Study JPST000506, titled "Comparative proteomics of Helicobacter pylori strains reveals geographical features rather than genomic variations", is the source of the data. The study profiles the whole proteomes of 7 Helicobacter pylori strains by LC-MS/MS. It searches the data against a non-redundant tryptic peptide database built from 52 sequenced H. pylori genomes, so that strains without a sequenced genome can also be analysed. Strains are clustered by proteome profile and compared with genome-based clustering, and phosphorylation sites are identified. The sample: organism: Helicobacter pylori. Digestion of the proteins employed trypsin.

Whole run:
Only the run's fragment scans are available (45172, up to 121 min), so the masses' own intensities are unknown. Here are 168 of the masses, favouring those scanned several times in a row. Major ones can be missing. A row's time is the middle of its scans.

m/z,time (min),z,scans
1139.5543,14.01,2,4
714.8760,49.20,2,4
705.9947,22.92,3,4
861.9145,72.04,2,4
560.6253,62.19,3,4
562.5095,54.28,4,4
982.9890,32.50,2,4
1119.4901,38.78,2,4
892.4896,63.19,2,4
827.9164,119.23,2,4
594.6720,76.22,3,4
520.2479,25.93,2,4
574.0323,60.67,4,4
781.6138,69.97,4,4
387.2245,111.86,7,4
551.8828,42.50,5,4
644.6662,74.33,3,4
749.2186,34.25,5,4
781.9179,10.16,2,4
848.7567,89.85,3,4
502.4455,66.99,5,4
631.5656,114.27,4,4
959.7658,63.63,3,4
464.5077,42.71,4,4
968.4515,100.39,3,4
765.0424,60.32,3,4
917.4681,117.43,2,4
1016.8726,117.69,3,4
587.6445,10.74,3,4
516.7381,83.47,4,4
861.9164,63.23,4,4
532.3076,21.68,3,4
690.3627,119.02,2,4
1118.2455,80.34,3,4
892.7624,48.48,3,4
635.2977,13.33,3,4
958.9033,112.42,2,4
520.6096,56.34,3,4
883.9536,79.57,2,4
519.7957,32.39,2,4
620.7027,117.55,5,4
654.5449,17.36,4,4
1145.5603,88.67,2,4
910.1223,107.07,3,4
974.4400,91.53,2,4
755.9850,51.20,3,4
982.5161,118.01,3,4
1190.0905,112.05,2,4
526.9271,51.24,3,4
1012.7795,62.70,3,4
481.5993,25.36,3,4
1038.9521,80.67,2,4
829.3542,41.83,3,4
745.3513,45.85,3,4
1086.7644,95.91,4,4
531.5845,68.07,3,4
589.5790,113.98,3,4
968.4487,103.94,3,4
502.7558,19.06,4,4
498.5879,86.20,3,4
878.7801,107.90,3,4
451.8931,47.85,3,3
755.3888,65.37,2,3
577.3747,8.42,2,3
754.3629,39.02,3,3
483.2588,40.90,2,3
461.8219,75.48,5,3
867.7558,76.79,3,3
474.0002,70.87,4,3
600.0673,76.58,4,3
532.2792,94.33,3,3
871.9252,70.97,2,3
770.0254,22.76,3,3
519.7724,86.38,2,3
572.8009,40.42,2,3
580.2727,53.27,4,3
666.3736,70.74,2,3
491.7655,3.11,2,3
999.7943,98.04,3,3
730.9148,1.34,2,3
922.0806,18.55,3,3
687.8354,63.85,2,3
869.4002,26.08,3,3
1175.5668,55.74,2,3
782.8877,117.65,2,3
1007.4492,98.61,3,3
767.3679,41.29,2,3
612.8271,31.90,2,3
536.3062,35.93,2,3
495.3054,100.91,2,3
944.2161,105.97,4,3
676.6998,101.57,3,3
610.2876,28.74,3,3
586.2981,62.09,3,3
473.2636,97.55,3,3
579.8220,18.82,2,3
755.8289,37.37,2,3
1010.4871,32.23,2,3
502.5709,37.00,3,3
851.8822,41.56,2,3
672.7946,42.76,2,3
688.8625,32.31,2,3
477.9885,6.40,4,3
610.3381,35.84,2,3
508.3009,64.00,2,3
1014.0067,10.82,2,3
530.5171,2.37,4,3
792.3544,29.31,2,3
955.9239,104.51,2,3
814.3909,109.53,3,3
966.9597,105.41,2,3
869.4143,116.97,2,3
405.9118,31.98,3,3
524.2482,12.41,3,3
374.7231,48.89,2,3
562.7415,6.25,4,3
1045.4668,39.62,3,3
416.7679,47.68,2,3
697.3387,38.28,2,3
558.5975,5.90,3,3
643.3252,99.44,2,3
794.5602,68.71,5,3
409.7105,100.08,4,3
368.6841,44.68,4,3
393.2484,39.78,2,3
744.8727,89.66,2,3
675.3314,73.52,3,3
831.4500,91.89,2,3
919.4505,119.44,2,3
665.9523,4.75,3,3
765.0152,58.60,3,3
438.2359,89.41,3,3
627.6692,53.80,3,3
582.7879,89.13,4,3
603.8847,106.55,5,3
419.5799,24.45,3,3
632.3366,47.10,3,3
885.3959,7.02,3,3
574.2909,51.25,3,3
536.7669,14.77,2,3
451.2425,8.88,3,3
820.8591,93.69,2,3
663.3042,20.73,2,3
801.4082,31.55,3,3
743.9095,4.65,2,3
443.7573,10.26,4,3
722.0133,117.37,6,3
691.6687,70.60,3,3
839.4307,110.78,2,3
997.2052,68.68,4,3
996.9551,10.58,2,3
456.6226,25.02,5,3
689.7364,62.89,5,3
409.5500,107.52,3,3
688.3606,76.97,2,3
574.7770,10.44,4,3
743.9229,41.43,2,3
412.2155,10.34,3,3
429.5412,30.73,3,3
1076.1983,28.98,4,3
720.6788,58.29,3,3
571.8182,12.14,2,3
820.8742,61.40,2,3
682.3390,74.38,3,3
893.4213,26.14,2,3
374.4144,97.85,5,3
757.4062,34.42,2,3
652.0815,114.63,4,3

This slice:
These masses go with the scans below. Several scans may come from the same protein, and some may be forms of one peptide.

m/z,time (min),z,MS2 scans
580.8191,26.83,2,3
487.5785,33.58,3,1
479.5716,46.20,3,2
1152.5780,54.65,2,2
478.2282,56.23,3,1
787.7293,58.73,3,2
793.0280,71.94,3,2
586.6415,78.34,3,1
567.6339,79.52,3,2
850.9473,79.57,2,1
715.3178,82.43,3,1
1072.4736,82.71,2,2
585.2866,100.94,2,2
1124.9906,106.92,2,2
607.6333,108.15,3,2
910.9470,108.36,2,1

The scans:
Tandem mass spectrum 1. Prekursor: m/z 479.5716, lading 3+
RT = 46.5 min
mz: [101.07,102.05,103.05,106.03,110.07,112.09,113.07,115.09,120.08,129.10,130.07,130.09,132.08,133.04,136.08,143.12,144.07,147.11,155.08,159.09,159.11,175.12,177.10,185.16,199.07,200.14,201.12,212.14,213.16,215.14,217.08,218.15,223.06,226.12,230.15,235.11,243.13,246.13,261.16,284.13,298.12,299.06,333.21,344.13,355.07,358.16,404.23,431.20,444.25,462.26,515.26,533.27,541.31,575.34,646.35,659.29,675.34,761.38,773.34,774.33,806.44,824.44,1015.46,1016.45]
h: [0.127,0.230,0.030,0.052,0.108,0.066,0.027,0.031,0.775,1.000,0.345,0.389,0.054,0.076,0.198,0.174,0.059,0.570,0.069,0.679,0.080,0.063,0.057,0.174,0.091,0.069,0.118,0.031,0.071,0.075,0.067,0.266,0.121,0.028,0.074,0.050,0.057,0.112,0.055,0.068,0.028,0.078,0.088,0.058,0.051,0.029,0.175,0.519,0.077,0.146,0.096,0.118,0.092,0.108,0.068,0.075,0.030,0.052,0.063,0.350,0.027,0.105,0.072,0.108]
Likeliest peptide: QYRPMDIEWAK
Confidence in the match: confident, 99%
Runners-up: none found
Peak labels: 101.07 is a1 | 102.05 is Imm-E | 112.09 is Imm-R-NH3 | 129.10 is y1-H2O | 130.09 is y1-NH3 | 136.08 is Imm-Y | 147.11 is y1 | 159.09 is Imm-W | 200.14 is y2-H2O | 201.12 is y2-NH3 | 215.14 is internal IE-CO | 218.15 is y2 | 243.13 is internal IE | 344.13 is internal PMD | 404.23 is y3 | 431.20 is b3-NH3 | 515.26 is y4-H2O | 533.27 is y4 | 646.35 is y5 | 659.29 is b5-NH3 | 761.38 is y6 | 773.34 is b6-H2O | 774.33 is b6-NH3 | 1015.46 is b8-H2O | 1016.45 is b8-NH3

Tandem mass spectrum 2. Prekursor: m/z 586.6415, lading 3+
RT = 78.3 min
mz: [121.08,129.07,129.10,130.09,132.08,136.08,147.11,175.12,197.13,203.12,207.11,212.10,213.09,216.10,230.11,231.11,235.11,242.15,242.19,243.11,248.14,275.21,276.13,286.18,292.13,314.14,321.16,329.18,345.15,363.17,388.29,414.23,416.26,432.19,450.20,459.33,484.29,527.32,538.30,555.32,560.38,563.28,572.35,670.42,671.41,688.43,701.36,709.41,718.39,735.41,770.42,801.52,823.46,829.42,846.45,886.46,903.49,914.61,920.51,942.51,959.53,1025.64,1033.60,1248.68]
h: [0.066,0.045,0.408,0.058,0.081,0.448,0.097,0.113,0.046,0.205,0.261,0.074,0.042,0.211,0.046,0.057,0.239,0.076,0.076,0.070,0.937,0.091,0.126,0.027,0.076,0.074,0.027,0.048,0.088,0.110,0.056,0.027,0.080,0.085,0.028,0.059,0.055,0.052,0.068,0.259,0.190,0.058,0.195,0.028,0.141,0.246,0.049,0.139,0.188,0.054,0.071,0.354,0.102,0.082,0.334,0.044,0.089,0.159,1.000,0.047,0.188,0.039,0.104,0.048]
Likeliest peptide: [Carbamidomethyl]-AFSFSQLPNHGVGLAR
Confidence in the match: leaning, 80%
Runners-up: none found
Peak labels: 129.07 is b1 | 175.12 is y1 | 242.15 is internal GLA | 248.14 is a2 | 276.13 is b2 | 329.18 is internal SQL | 345.15 is b3-H2O | 363.17 is b3 | 416.26 is y4 | 450.20 is internal SFSQ | 555.32 is y6-NH3 | 572.35 is y6 | 709.41 is y7 | 823.46 is y8 | 903.49 is y9-NH3 | 920.51 is y9 | 1033.60 is y10 | 1248.68 is y12

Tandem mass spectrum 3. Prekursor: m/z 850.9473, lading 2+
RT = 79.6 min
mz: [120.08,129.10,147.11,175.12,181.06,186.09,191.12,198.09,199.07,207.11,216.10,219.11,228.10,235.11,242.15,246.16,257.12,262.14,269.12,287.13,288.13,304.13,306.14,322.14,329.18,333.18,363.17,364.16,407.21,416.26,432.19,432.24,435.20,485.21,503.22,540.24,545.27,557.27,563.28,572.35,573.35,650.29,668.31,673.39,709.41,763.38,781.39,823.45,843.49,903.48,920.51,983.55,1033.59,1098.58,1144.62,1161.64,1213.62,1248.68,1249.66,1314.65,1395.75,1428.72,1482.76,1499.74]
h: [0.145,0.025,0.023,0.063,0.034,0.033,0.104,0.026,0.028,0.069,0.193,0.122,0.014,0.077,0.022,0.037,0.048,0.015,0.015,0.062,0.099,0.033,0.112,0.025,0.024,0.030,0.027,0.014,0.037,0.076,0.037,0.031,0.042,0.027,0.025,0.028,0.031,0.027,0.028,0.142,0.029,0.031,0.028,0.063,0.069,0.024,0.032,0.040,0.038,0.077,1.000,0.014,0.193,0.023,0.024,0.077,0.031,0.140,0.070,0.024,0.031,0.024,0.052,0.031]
Likeliest peptide: AFSFSQLPNHGVGLAR
Confidence in the match: confident, 99%
Runners-up: none found
Peak labels: 120.08 is Imm-F | 175.12 is y1 | 191.12 is a2 | 198.09 is internal SQ-H2O | 207.11 is internal FS-CO | 216.10 is internal SQ | 219.11 is b2 | 235.11 is internal FS | 242.15 is internal QL | 246.16 is y2 | 288.13 is b3-H2O | 304.13 is internal SFS-H2O | 306.14 is b3 | 322.14 is internal SFS | 329.18 is internal SQL | 363.17 is internal FSQ | 416.26 is y4 | 435.20 is b4-H2O | 540.24 is b5 | 572.35 is y6 | 650.29 is b6-H2O | 668.31 is b6 | 709.41 is y7 | 763.38 is b7-H2O | 781.39 is b7 | 823.45 is y8 | 903.48 is y9-NH3 | 920.51 is y9 | 1033.59 is y10 | 1144.62 is y11-NH3 | 1161.64 is y11 | 1248.68 is y12 | 1395.75 is y13

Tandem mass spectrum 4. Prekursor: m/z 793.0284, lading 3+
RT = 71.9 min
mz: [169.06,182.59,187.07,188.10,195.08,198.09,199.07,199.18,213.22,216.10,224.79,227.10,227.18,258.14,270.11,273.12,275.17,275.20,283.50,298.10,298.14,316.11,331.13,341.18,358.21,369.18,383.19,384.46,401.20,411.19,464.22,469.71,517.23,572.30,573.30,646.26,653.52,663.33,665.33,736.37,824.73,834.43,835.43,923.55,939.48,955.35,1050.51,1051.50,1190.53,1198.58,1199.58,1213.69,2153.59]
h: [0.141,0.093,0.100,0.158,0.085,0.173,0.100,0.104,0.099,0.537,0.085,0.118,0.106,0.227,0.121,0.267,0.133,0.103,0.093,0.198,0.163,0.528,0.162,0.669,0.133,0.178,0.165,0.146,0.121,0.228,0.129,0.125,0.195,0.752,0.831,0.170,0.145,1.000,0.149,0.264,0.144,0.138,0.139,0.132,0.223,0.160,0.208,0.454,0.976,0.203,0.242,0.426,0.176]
Likeliest peptide: EGEILVTDNTDPDWEPC[Carbamidomethyl]MKK
Confidence in the match: fairly confident, 90%
Runners-up: none found
Peak labels: 169.06 is b2-H2O | 187.07 is b2 | 275.20 is y2 | 298.10 is b3-H2O | 316.11 is b3 | 331.13 is internal TDN | 411.19 is b4-H2O | 663.33 is y5 | 1190.53 is y9

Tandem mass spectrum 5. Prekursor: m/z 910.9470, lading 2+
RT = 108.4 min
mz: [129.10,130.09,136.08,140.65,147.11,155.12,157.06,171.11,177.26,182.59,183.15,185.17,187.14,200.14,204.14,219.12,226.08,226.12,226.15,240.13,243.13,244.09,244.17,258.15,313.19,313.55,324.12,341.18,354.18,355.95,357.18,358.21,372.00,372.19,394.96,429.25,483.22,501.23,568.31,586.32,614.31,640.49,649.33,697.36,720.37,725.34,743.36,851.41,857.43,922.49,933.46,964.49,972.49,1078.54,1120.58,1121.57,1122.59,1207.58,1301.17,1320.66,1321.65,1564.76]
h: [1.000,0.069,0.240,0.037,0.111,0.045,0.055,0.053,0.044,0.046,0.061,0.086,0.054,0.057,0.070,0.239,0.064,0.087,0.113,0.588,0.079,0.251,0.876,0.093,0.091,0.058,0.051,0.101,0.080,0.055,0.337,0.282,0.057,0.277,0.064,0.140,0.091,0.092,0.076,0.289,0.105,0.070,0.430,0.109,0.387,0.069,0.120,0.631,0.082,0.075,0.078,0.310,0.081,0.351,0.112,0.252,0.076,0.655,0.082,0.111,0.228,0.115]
Likeliest peptide: EKNEIENLMAGYANPK
Confidence in the match: confident, 99%
Runners-up: none found
Peak labels: 129.10 is y1-H2O | 130.09 is y1-NH3 | 136.08 is Imm-Y | 147.11 is y1 | 226.08 is internal NE-H2O | 226.15 is y2-H2O | 240.13 is b2-H2O | 243.13 is internal EI | 244.09 is internal NE | 244.17 is y2 | 258.15 is b2 | 341.18 is y3-NH3 | 354.18 is b3-H2O | 357.18 is internal NEI | 358.21 is y3 | 372.19 is b3 | 429.25 is y4 | 483.22 is b4-H2O | 501.23 is b4 | 586.32 is a5 | 614.31 is b5 | 649.33 is y6 | 720.37 is y7 | 725.34 is b6-H2O | 743.36 is b6 | 851.41 is y8 | 964.49 is y9 | 1078.54 is y10 | 1207.58 is y11 | 1320.66 is y12

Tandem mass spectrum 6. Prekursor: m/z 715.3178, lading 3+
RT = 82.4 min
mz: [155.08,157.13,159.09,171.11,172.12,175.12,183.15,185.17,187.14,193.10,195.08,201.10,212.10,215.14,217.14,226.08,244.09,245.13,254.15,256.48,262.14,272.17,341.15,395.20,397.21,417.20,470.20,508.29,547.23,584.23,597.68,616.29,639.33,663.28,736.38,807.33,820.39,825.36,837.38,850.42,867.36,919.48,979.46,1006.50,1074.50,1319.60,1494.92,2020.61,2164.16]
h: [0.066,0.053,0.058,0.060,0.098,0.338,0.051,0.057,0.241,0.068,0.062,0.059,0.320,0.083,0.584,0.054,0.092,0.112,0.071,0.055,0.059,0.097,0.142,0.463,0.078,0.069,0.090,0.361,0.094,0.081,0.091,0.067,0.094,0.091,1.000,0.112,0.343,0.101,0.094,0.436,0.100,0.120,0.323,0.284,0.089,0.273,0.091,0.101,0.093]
Likeliest peptide: MLGGSSYEPNEENPMLGYR
Confidence in the match: confident, 99%
Runners-up: none found
Peak labels: 171.11 is internal LG | 175.12 is y1 | 212.10 is internal PN | 217.14 is a2 | 226.08 is internal NE-H2O | 244.09 is internal NE | 245.13 is b2 | 341.15 is internal EPN | 395.20 is y3 | 417.20 is y7-NH3 2+ | 508.29 is y4 | 584.23 is internal PNEEN | 639.33 is y5 | 736.38 is y6 | 807.33 is b8-H2O | 850.42 is y7 | 979.46 is y8 | 1319.60 is y11

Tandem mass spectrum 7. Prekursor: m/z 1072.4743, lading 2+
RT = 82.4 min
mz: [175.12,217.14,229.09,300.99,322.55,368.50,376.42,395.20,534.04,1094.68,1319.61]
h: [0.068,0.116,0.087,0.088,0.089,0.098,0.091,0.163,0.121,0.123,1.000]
The same neutral mass as scan 6, in a different charge state and at about the same time. Shared peaks include scan 6's y1, y3 and y11.
Likeliest peptide: MLGGSSYEPNEENPMLGYR
Confidence in the match: tentative, 60%
Runners-up: none found
Peak labels: 175.12 is y1 | 217.14 is a2 | 395.20 is y3 | 1319.61 is y11

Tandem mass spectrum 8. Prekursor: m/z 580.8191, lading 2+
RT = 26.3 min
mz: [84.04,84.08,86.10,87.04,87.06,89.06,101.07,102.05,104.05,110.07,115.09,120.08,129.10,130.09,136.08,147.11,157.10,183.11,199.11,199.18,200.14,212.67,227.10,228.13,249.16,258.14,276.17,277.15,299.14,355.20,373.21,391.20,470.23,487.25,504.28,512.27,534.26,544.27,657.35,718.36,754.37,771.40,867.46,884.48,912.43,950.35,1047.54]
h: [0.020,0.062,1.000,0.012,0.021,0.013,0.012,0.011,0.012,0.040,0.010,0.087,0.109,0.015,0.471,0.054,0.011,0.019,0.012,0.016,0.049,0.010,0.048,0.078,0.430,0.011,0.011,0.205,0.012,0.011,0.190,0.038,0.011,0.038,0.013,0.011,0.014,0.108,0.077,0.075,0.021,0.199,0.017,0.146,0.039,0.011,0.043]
Likeliest peptide: IYINIGNPEK
Confidence in the match: confident, 99%
Runners-up: none found
Peak labels: 84.04 is Imm-E-H2O | 84.08 is Imm-K-NH3 | 86.10 is Imm-L/I | 87.06 is Imm-N | 102.05 is Imm-E | 129.10 is y1-H2O | 130.09 is y1-NH3 | 136.08 is Imm-Y | 147.11 is y1 | 199.11 is internal PE-CO | 200.14 is internal IN-CO | 227.10 is internal PE | 228.13 is internal IN | 249.16 is a2 | 258.14 is y2-H2O | 277.15 is b2 | 355.20 is y3-H2O | 373.21 is y3 | 391.20 is internal YIN | 487.25 is y4 | 504.28 is b4 | 544.27 is y5 | 657.35 is y6 | 754.37 is y7-NH3 | 771.40 is y7 | 884.48 is y8 | 1047.54 is y9

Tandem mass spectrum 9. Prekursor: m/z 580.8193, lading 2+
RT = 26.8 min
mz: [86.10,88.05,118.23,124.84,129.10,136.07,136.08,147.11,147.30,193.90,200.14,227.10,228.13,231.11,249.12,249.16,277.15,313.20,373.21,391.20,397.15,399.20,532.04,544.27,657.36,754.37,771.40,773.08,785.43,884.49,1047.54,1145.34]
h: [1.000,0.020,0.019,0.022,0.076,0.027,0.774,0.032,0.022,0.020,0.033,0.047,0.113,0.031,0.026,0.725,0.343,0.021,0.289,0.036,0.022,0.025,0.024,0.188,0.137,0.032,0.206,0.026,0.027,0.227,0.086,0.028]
Same precursor as scan 8. Recurring here: that scan's b2, y1, y3, y5, y6, y7, y8 and y9.
Likeliest peptide: IYINIGNPEK
Confidence in the match: confident, 99%
Runners-up: none found
Peak labels: 86.10 is Imm-L/I | 129.10 is y1-H2O | 136.08 is Imm-Y | 147.11 is y1 | 200.14 is internal IN-CO | 227.10 is internal PE | 228.13 is internal IN | 249.16 is a2 | 277.15 is b2 | 373.21 is y3 | 391.20 is internal YIN | 399.20 is internal NIGN | 544.27 is y5 | 657.36 is y6 | 754.37 is y7-NH3 | 771.40 is y7 | 884.49 is y8 | 1047.54 is y9

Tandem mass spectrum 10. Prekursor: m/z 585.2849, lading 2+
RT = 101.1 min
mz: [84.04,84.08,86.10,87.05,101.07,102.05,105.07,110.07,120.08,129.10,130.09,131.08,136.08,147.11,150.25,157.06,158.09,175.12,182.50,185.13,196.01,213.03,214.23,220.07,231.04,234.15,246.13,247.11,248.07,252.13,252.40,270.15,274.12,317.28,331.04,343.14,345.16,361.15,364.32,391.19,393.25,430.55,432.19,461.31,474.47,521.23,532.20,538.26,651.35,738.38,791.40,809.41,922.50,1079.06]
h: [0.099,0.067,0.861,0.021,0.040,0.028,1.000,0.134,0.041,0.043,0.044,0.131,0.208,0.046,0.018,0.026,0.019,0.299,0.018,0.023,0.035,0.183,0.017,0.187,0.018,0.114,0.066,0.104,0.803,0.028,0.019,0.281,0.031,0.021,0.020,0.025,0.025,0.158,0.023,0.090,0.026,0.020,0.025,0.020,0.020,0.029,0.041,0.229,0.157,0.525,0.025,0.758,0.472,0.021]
Likeliest peptide: SC[Carbamidomethyl]LASLFTDR
Confidence in the match: confident, 99%
Runners-up: none found
Peak labels: 86.10 is Imm-L/I | 120.08 is Imm-F | 158.09 is y1-NH3 | 175.12 is y1 | 185.13 is internal LA | 220.07 is a2 | 246.13 is internal C[Carbamidomethyl]L-CO | 248.07 is b2 | 274.12 is internal C[Carbamidomethyl]L | 343.14 is b3-H2O | 345.16 is internal C[Carbamidomethyl]LA | 361.15 is b3 | 391.19 is y3 | 432.19 is b4 | 521.23 is y4-NH3 | 538.26 is y4 | 651.35 is y5 | 738.38 is y6 | 809.41 is y7 | 922.50 is y8

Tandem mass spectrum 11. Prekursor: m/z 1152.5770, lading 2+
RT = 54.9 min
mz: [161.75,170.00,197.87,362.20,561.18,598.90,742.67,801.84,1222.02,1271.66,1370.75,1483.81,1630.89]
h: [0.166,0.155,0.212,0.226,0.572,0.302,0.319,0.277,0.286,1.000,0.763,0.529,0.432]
Likeliest peptide: DGDSGEIFIVQARPETVQSQK
Confidence in the match: fairly confident, 90%
Runners-up: none found
Peak labels: 362.20 is y3 | 561.18 is b6 | 1271.66 is y11 | 1370.75 is y12 | 1483.81 is y13 | 1630.89 is y14

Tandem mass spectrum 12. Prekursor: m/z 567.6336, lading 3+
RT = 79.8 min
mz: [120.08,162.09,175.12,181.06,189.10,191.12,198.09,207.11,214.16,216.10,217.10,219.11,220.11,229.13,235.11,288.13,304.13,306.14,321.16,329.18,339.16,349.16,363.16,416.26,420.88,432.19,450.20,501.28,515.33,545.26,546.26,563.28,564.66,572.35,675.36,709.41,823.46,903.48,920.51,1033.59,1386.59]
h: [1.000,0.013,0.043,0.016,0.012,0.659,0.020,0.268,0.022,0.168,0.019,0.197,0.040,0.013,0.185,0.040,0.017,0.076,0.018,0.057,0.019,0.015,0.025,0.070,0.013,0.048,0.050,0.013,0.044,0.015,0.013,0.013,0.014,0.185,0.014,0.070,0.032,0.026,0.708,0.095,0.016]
The same neutral mass as scan 3, at another charge and at about the same time. Recurring here: that scan's b2, b3, y1, y4, y6, y7, y9 and y10.
Likeliest peptide: AFSFSQLPNHGVGLAR
Confidence in the match: confident, 99%
Runners-up: none found
Peak labels: 120.08 is Imm-F | 175.12 is y1 | 191.12 is a2 | 198.09 is internal SQ-H2O | 207.11 is internal FS-CO | 216.10 is internal SQ | 217.10 is internal FS-H2O | 219.11 is b2 | 220.11 is b2 isotope | 229.13 is y2-NH3 | 235.11 is internal FS | 288.13 is b3-H2O | 306.14 is b3 | 329.18 is internal SQL | 349.16 is internal PNH | 363.16 is internal FSQ | 416.26 is y4 | 450.20 is internal SFSQ | 515.33 is y5 | 572.35 is y6 | 709.41 is y7 | 903.48 is y9-NH3 | 920.51 is y9 | 1033.59 is y10

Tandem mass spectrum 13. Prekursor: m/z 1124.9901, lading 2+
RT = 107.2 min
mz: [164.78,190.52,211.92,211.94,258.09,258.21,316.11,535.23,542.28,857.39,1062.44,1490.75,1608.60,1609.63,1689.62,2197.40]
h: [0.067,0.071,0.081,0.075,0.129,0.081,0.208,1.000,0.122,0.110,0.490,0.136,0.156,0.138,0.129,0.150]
Compared with scan 4, this peptide measures about 128.10 Da lighter. The peaks in common include that scan's b3. Moved by the same mass: that scan's y5 to 535.23 (y4 here), y9 to 1062.44 (y8 here).
Likeliest peptide: EGEILVTDNTDPDWEPC[Carbamidomethyl]MK
Confidence in the match: fairly confident, 90%
Runners-up: none found
Peak labels: 258.09 is internal PC[Carbamidomethyl] | 316.11 is b3 | 535.23 is y4 | 542.28 is b5 | 1062.44 is y8

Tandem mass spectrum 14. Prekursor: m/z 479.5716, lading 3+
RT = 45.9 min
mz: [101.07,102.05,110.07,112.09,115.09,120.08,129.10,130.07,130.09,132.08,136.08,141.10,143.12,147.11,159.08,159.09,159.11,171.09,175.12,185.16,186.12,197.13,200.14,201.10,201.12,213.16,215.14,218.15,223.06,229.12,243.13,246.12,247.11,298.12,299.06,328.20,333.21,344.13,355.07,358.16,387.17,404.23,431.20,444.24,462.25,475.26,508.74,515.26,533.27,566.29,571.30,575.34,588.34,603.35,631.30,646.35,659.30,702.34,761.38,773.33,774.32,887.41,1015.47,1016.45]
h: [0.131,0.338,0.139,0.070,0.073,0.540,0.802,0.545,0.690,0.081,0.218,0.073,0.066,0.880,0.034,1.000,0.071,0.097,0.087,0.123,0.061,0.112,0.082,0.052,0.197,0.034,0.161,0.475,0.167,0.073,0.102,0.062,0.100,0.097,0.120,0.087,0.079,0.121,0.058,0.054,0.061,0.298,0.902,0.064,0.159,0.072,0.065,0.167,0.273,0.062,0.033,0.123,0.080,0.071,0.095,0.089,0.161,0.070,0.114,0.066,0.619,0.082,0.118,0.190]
The same precursor as scan 1. Recurring here: scan 1's y1, y2, y3, y4, y5 and y6.
Likeliest peptide: QYRPMDIEWAK
Confidence in the match: confident, 99%
Runners-up: none found
Peak labels: 101.07 is a1 | 102.05 is Imm-E | 112.09 is Imm-R-NH3 | 129.10 is y1-H2O | 130.09 is y1-NH3 | 136.08 is Imm-Y | 147.11 is y1 | 159.09 is Imm-W | 200.14 is y2-H2O | 201.12 is y2-NH3 | 215.14 is internal IE-CO | 218.15 is y2 | 229.12 is internal DI | 243.13 is internal IE | 344.13 is internal PMD | 358.16 is internal DIE | 387.17 is b6-H2O 2+ | 404.23 is y3 | 431.20 is b3-NH3 | 515.26 is y4-H2O | 533.27 is y4 | 646.35 is y5 | 659.30 is b5-NH3 | 761.38 is y6 | 773.33 is b6-H2O | 774.32 is b6-NH3 | 887.41 is b7-NH3 | 1015.47 is b8-H2O | 1016.45 is b8-NH3

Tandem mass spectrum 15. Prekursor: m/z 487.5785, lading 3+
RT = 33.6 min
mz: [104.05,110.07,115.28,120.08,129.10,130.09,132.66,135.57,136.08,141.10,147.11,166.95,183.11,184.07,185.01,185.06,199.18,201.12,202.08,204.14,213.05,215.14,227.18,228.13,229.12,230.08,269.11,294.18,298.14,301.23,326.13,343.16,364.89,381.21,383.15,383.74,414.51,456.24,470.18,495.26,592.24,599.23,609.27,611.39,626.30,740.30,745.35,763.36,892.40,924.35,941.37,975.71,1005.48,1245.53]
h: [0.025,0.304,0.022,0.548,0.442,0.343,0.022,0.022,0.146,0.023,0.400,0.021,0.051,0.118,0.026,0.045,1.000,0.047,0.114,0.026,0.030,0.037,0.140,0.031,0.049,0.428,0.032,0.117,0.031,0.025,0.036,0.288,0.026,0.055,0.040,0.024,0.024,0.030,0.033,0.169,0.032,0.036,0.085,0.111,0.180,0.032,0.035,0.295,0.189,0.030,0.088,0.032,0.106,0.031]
Likeliest peptide: IINDLEHMNSFK
Confidence in the match: confident, 99%
Runners-up: none found
Peak labels: 104.05 is Imm-M | 110.07 is Imm-H | 120.08 is Imm-F | 129.10 is y1-H2O | 130.09 is y1-NH3 | 147.11 is y1 | 184.07 is internal NS-H2O | 199.18 is a2 | 201.12 is internal DL-CO | 202.08 is internal NS | 227.18 is b2 | 228.13 is internal IN | 229.12 is internal DL | 230.08 is internal ND | 294.18 is y2 | 343.16 is internal IND | 381.21 is y3 | 383.15 is internal HMN | 456.24 is b4 | 470.18 is internal HMNS | 495.26 is y4 | 609.27 is y5-NH3 | 626.30 is y5 | 745.35 is y6-H2O | 763.36 is y6 | 892.40 is y7 | 1005.48 is y8

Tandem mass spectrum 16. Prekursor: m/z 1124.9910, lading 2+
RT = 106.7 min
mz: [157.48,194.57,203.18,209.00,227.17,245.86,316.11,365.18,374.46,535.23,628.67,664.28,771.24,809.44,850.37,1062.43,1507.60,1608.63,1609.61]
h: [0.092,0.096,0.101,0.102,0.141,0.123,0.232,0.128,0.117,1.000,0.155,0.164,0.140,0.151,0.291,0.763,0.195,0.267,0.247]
Same precursor as scan 13. The peaks in common include scan 13's b3, y4 and y8.
Likeliest peptide: EGEILVTDNTDPDWEPC[Carbamidomethyl]MK
Confidence in the match: fairly confident, 90%
Runners-up: none found
Peak labels: 227.17 is internal IL | 316.11 is b3 | 535.23 is y4 | 664.28 is y5 | 850.37 is y6 | 1062.43 is y8 | 1608.63 is y13

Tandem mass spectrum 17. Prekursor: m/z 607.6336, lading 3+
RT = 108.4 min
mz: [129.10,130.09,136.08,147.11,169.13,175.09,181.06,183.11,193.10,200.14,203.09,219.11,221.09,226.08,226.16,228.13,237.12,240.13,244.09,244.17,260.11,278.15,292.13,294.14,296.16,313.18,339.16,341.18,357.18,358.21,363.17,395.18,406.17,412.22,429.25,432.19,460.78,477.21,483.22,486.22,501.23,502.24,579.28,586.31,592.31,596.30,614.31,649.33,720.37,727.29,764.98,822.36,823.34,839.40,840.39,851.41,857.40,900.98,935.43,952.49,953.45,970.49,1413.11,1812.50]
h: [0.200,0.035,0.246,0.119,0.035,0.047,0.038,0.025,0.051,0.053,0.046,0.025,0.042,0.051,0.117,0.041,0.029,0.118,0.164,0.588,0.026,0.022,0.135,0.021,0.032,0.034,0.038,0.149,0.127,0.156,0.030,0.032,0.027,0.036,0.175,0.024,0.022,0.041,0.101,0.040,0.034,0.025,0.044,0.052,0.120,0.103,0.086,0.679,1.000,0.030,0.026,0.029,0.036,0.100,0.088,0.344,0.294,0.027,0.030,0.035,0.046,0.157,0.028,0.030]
The same neutral mass as scan 5, in a different charge state and at about the same time. Shared peaks include that scan's b5, y1, y2, y3, y4, y6, y7 and y8.
Likeliest peptide: EKNEIENLMAGYANPK
Confidence in the match: confident, 99%
Runners-up: none found
Peak labels: 129.10 is y1-H2O | 130.09 is y1-NH3 | 136.08 is Imm-Y | 147.11 is y1 | 175.09 is internal MA-CO | 193.10 is internal GY-CO | 200.14 is internal NL-CO | 203.09 is internal MA | 221.09 is internal GY | 226.08 is internal NE-H2O | 226.16 is y2-H2O | 228.13 is internal NL | 240.13 is b2-H2O | 244.09 is internal NE | 244.17 is y2 | 260.11 is internal MAG | 292.13 is internal AGY | 339.16 is internal NEI-H2O | 341.18 is y3-NH3 | 357.18 is internal NEI | 358.21 is y3 | 363.17 is internal AGYA | 406.17 is internal GYAN | 412.22 is y4-NH3 | 429.25 is y4 | 483.22 is b4-H2O | 486.22 is internal NEIE | 501.23 is b4 | 592.31 is y5 | 596.30 is b5-H2O | 614.31 is b5 | 649.33 is y6 | 720.37 is y7 | 839.40 is b7-H2O | 851.41 is y8 | 857.40 is b7 | 953.45 is b8-NH3 | 970.49 is b8

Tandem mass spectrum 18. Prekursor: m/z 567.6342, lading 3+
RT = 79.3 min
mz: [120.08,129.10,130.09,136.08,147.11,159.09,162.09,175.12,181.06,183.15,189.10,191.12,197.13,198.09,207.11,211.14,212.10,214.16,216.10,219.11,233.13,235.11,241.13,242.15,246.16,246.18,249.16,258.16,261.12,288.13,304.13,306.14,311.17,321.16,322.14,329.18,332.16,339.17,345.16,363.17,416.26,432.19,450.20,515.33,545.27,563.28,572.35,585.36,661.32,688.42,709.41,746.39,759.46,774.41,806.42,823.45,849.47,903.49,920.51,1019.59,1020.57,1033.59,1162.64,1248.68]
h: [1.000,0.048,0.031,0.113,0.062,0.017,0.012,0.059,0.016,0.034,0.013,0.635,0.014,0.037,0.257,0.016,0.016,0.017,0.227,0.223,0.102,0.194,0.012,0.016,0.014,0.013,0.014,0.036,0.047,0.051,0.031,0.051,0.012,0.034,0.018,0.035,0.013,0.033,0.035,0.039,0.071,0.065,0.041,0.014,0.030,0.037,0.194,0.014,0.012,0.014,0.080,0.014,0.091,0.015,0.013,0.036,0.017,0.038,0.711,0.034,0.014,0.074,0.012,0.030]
The same neutral mass as scan 3, in a different charge state and at about the same time. The peaks in common include scan 3's y2, y4, y6, y7, y8, y9, y10 and y12.
Likeliest peptide: AFSFSQLPNHGVGLAR
Confidence in the match: confident, 99%
Runners-up: none found
Peak labels: 120.08 is Imm-F | 175.12 is y1 | 191.12 is a2 | 198.09 is internal SQ-H2O | 207.11 is internal FS-CO | 212.10 is internal PN | 214.16 is internal QL-CO | 216.10 is internal SQ | 219.11 is b2 | 235.11 is internal FS | 242.15 is internal QL | 246.16 is y2 | 288.13 is b3-H2O | 304.13 is internal SFS-H2O | 306.14 is b3 | 311.17 is internal SQL-H2O | 322.14 is internal SFS | 329.18 is internal SQL | 345.16 is internal FSQ-H2O | 363.17 is internal FSQ | 416.26 is y4 | 450.20 is internal SFSQ | 515.33 is y5 | 572.35 is y6 | 709.41 is y7 | 806.42 is y8-NH3 | 823.45 is y8 | 903.49 is y9-NH3 | 920.51 is y9 | 1033.59 is y10 | 1248.68 is y12
Apparently also in the isolation window: IPYASELLVK/2 at m/z 566.83, with 147.11 is y1 | 211.14 is b2 | 246.18 is y2 | 661.32 is b6 | 688.42 is y6 | 759.46 is y7 | 774.41 is b7

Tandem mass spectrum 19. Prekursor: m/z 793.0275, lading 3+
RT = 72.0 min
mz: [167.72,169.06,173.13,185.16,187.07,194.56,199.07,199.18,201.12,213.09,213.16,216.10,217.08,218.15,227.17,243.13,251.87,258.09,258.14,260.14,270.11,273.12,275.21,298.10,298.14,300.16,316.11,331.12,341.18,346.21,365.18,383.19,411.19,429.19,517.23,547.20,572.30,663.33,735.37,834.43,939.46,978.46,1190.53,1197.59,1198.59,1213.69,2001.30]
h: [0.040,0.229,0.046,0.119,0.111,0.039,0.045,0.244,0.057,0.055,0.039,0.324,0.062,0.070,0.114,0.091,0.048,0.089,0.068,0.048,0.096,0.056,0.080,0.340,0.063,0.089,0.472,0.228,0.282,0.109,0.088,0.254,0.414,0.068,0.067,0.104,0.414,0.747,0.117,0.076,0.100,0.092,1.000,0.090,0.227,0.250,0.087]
The same precursor as scan 4 and at about the same time. Recurring here: scan 4's b2, b3, y2, y5 and y9.
Likeliest peptide: EGEILVTDNTDPDWEPC[Carbamidomethyl]MKK
Confidence in the match: fairly confident, 90%
Runners-up: none found
Peak labels: 169.06 is b2-H2O | 173.13 is internal VT-CO | 185.16 is internal LV-CO | 187.07 is b2 | 199.07 is internal TD-H2O | 199.18 is internal IL-CO | 201.12 is internal VT | 213.09 is internal DP | 213.16 is internal LV | 217.08 is internal TD | 227.17 is internal IL | 243.13 is internal EI | 258.09 is internal PC[Carbamidomethyl] | 260.14 is internal MK | 275.21 is y2 | 298.10 is b3-H2O | 300.16 is internal GEI | 316.11 is b3 | 331.12 is internal TDN | 411.19 is b4-H2O | 429.19 is b4 | 663.33 is y5 | 978.46 is y7 | 1190.53 is y9
Apparently also in the isolation window: QSGIFSEVYPEAQK/2 at m/z 791.89, with 216.10 is b2 | 273.12 is b3 | 346.21 is y3 | 572.30 is y5 | 735.37 is y6 | 834.43 is y7

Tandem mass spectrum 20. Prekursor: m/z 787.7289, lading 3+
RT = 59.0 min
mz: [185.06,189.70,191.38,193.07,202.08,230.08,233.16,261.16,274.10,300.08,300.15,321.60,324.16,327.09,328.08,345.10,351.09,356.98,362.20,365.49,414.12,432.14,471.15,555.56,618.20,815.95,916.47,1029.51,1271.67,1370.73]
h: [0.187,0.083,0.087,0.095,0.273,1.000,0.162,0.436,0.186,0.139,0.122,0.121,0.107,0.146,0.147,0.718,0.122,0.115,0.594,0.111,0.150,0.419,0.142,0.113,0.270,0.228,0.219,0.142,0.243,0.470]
Likeliest peptide: [Carbamidomethyl]-DGDSGEIFIVQARPETVQSQK
Confidence in the match: tentative, 40%
Runners-up: none found
Peak labels: 202.08 is a2 | 230.08 is b2 | 233.16 is internal IF-CO | 261.16 is internal IF | 274.10 is internal SGE | 300.15 is internal GEI | 327.09 is b3-H2O | 345.10 is b3 | 362.20 is y3 | 414.12 is b4-H2O | 432.14 is b4 | 471.15 is b5-H2O | 618.20 is b6 | 815.95 is y14 2+ | 916.47 is y8 | 1271.67 is y11 | 1370.73 is y12

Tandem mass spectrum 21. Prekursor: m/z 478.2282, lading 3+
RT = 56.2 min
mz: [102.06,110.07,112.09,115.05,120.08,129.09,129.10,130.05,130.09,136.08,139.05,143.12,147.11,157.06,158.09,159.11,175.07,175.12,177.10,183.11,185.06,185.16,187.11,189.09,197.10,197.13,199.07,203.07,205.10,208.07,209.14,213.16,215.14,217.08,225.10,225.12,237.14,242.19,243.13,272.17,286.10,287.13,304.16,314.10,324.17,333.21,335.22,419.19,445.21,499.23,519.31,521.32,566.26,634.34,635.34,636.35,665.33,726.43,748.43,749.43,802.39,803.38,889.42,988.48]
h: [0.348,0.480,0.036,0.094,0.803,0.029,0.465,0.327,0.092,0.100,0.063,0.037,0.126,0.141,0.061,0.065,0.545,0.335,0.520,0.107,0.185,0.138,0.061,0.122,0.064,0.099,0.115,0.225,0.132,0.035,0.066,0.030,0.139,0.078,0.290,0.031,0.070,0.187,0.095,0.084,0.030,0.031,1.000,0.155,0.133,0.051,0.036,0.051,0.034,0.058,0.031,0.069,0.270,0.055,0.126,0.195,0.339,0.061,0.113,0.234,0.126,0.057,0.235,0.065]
Likeliest peptide: DSELVSHVFDER
Confidence in the match: confident, 99%
Runners-up: none found
Peak labels: 102.06 is Imm-E | 110.07 is Imm-H | 112.09 is Imm-R-NH3 | 120.08 is Imm-F | 158.09 is y1-NH3 | 159.11 is internal VS-CO | 175.07 is a2 | 175.12 is y1 | 185.06 is b2-H2O | 185.16 is internal LV-CO | 187.11 is internal VS | 189.09 is internal SE-CO | 197.10 is internal SH-CO | 199.07 is internal SE-H2O | 203.07 is b2 | 209.14 is internal HV-CO | 213.16 is internal LV | 215.14 is internal EL-CO | 217.08 is internal SE | 225.10 is internal SH | 237.14 is internal HV | 243.13 is internal EL | 287.13 is y2-NH3 | 304.16 is y2 | 314.10 is b3-H2O | 324.17 is y5-H2O 2+ | 419.19 is y3 | 445.21 is y7 2+ | 499.23 is internal HVFD | 566.26 is y4 | 665.33 is y5 | 802.39 is y6 | 889.42 is y7 | 988.48 is y8

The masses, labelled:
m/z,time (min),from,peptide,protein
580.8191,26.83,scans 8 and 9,IYINIGNPEK,ppsA
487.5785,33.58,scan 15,IINDLEHMNSFK,ppsA
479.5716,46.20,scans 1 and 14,QYRPMDIEWAK,ppsA
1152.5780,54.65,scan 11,DGDSGEIFIVQARPETVQSQK,a variant or close relative of ppsA
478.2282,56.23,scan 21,DSELVSHVFDER,ppsA
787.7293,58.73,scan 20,[Carbamidomethyl]-DGDSGEIFIVQARPETVQSQK (only a guess),"a variant or close relative of ppsA, if the peptide is right"
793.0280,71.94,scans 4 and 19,EGEILVTDNTDPDWEPC[Carbamidomethyl]MKK,ppsA
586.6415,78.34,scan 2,[Carbamidomethyl]-AFSFSQLPNHGVGLAR (uncertain),"ppsA, if the peptide is right"
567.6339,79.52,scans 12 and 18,AFSFSQLPNHGVGLAR,ppsA
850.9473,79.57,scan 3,AFSFSQLPNHGVGLAR,ppsA
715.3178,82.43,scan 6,MLGGSSYEPNEENPMLGYR,ppsA
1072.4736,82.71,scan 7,MLGGSSYEPNEENPMLGYR (uncertain),"ppsA, if the peptide is right"
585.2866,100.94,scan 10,SC[Carbamidomethyl]LASLFTDR,ppsA
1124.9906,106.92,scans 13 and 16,EGEILVTDNTDPDWEPC[Carbamidomethyl]MK,ppsA
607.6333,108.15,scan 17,EKNEIENLMAGYANPK,ppsA
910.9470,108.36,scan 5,EKNEIENLMAGYANPK,ppsA

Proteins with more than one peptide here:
- Scans 1, 3, 4, 5, 6, 8, 9, 10, 11, 12, 13, 14, 15, 16, 17, 18, 19 and 21: 11 peptides of Phosphoenolpyruvate synthase (ppsA, Q9ZMV4) or of its close relatives. Scans 2, 7 and 20 may belong here too.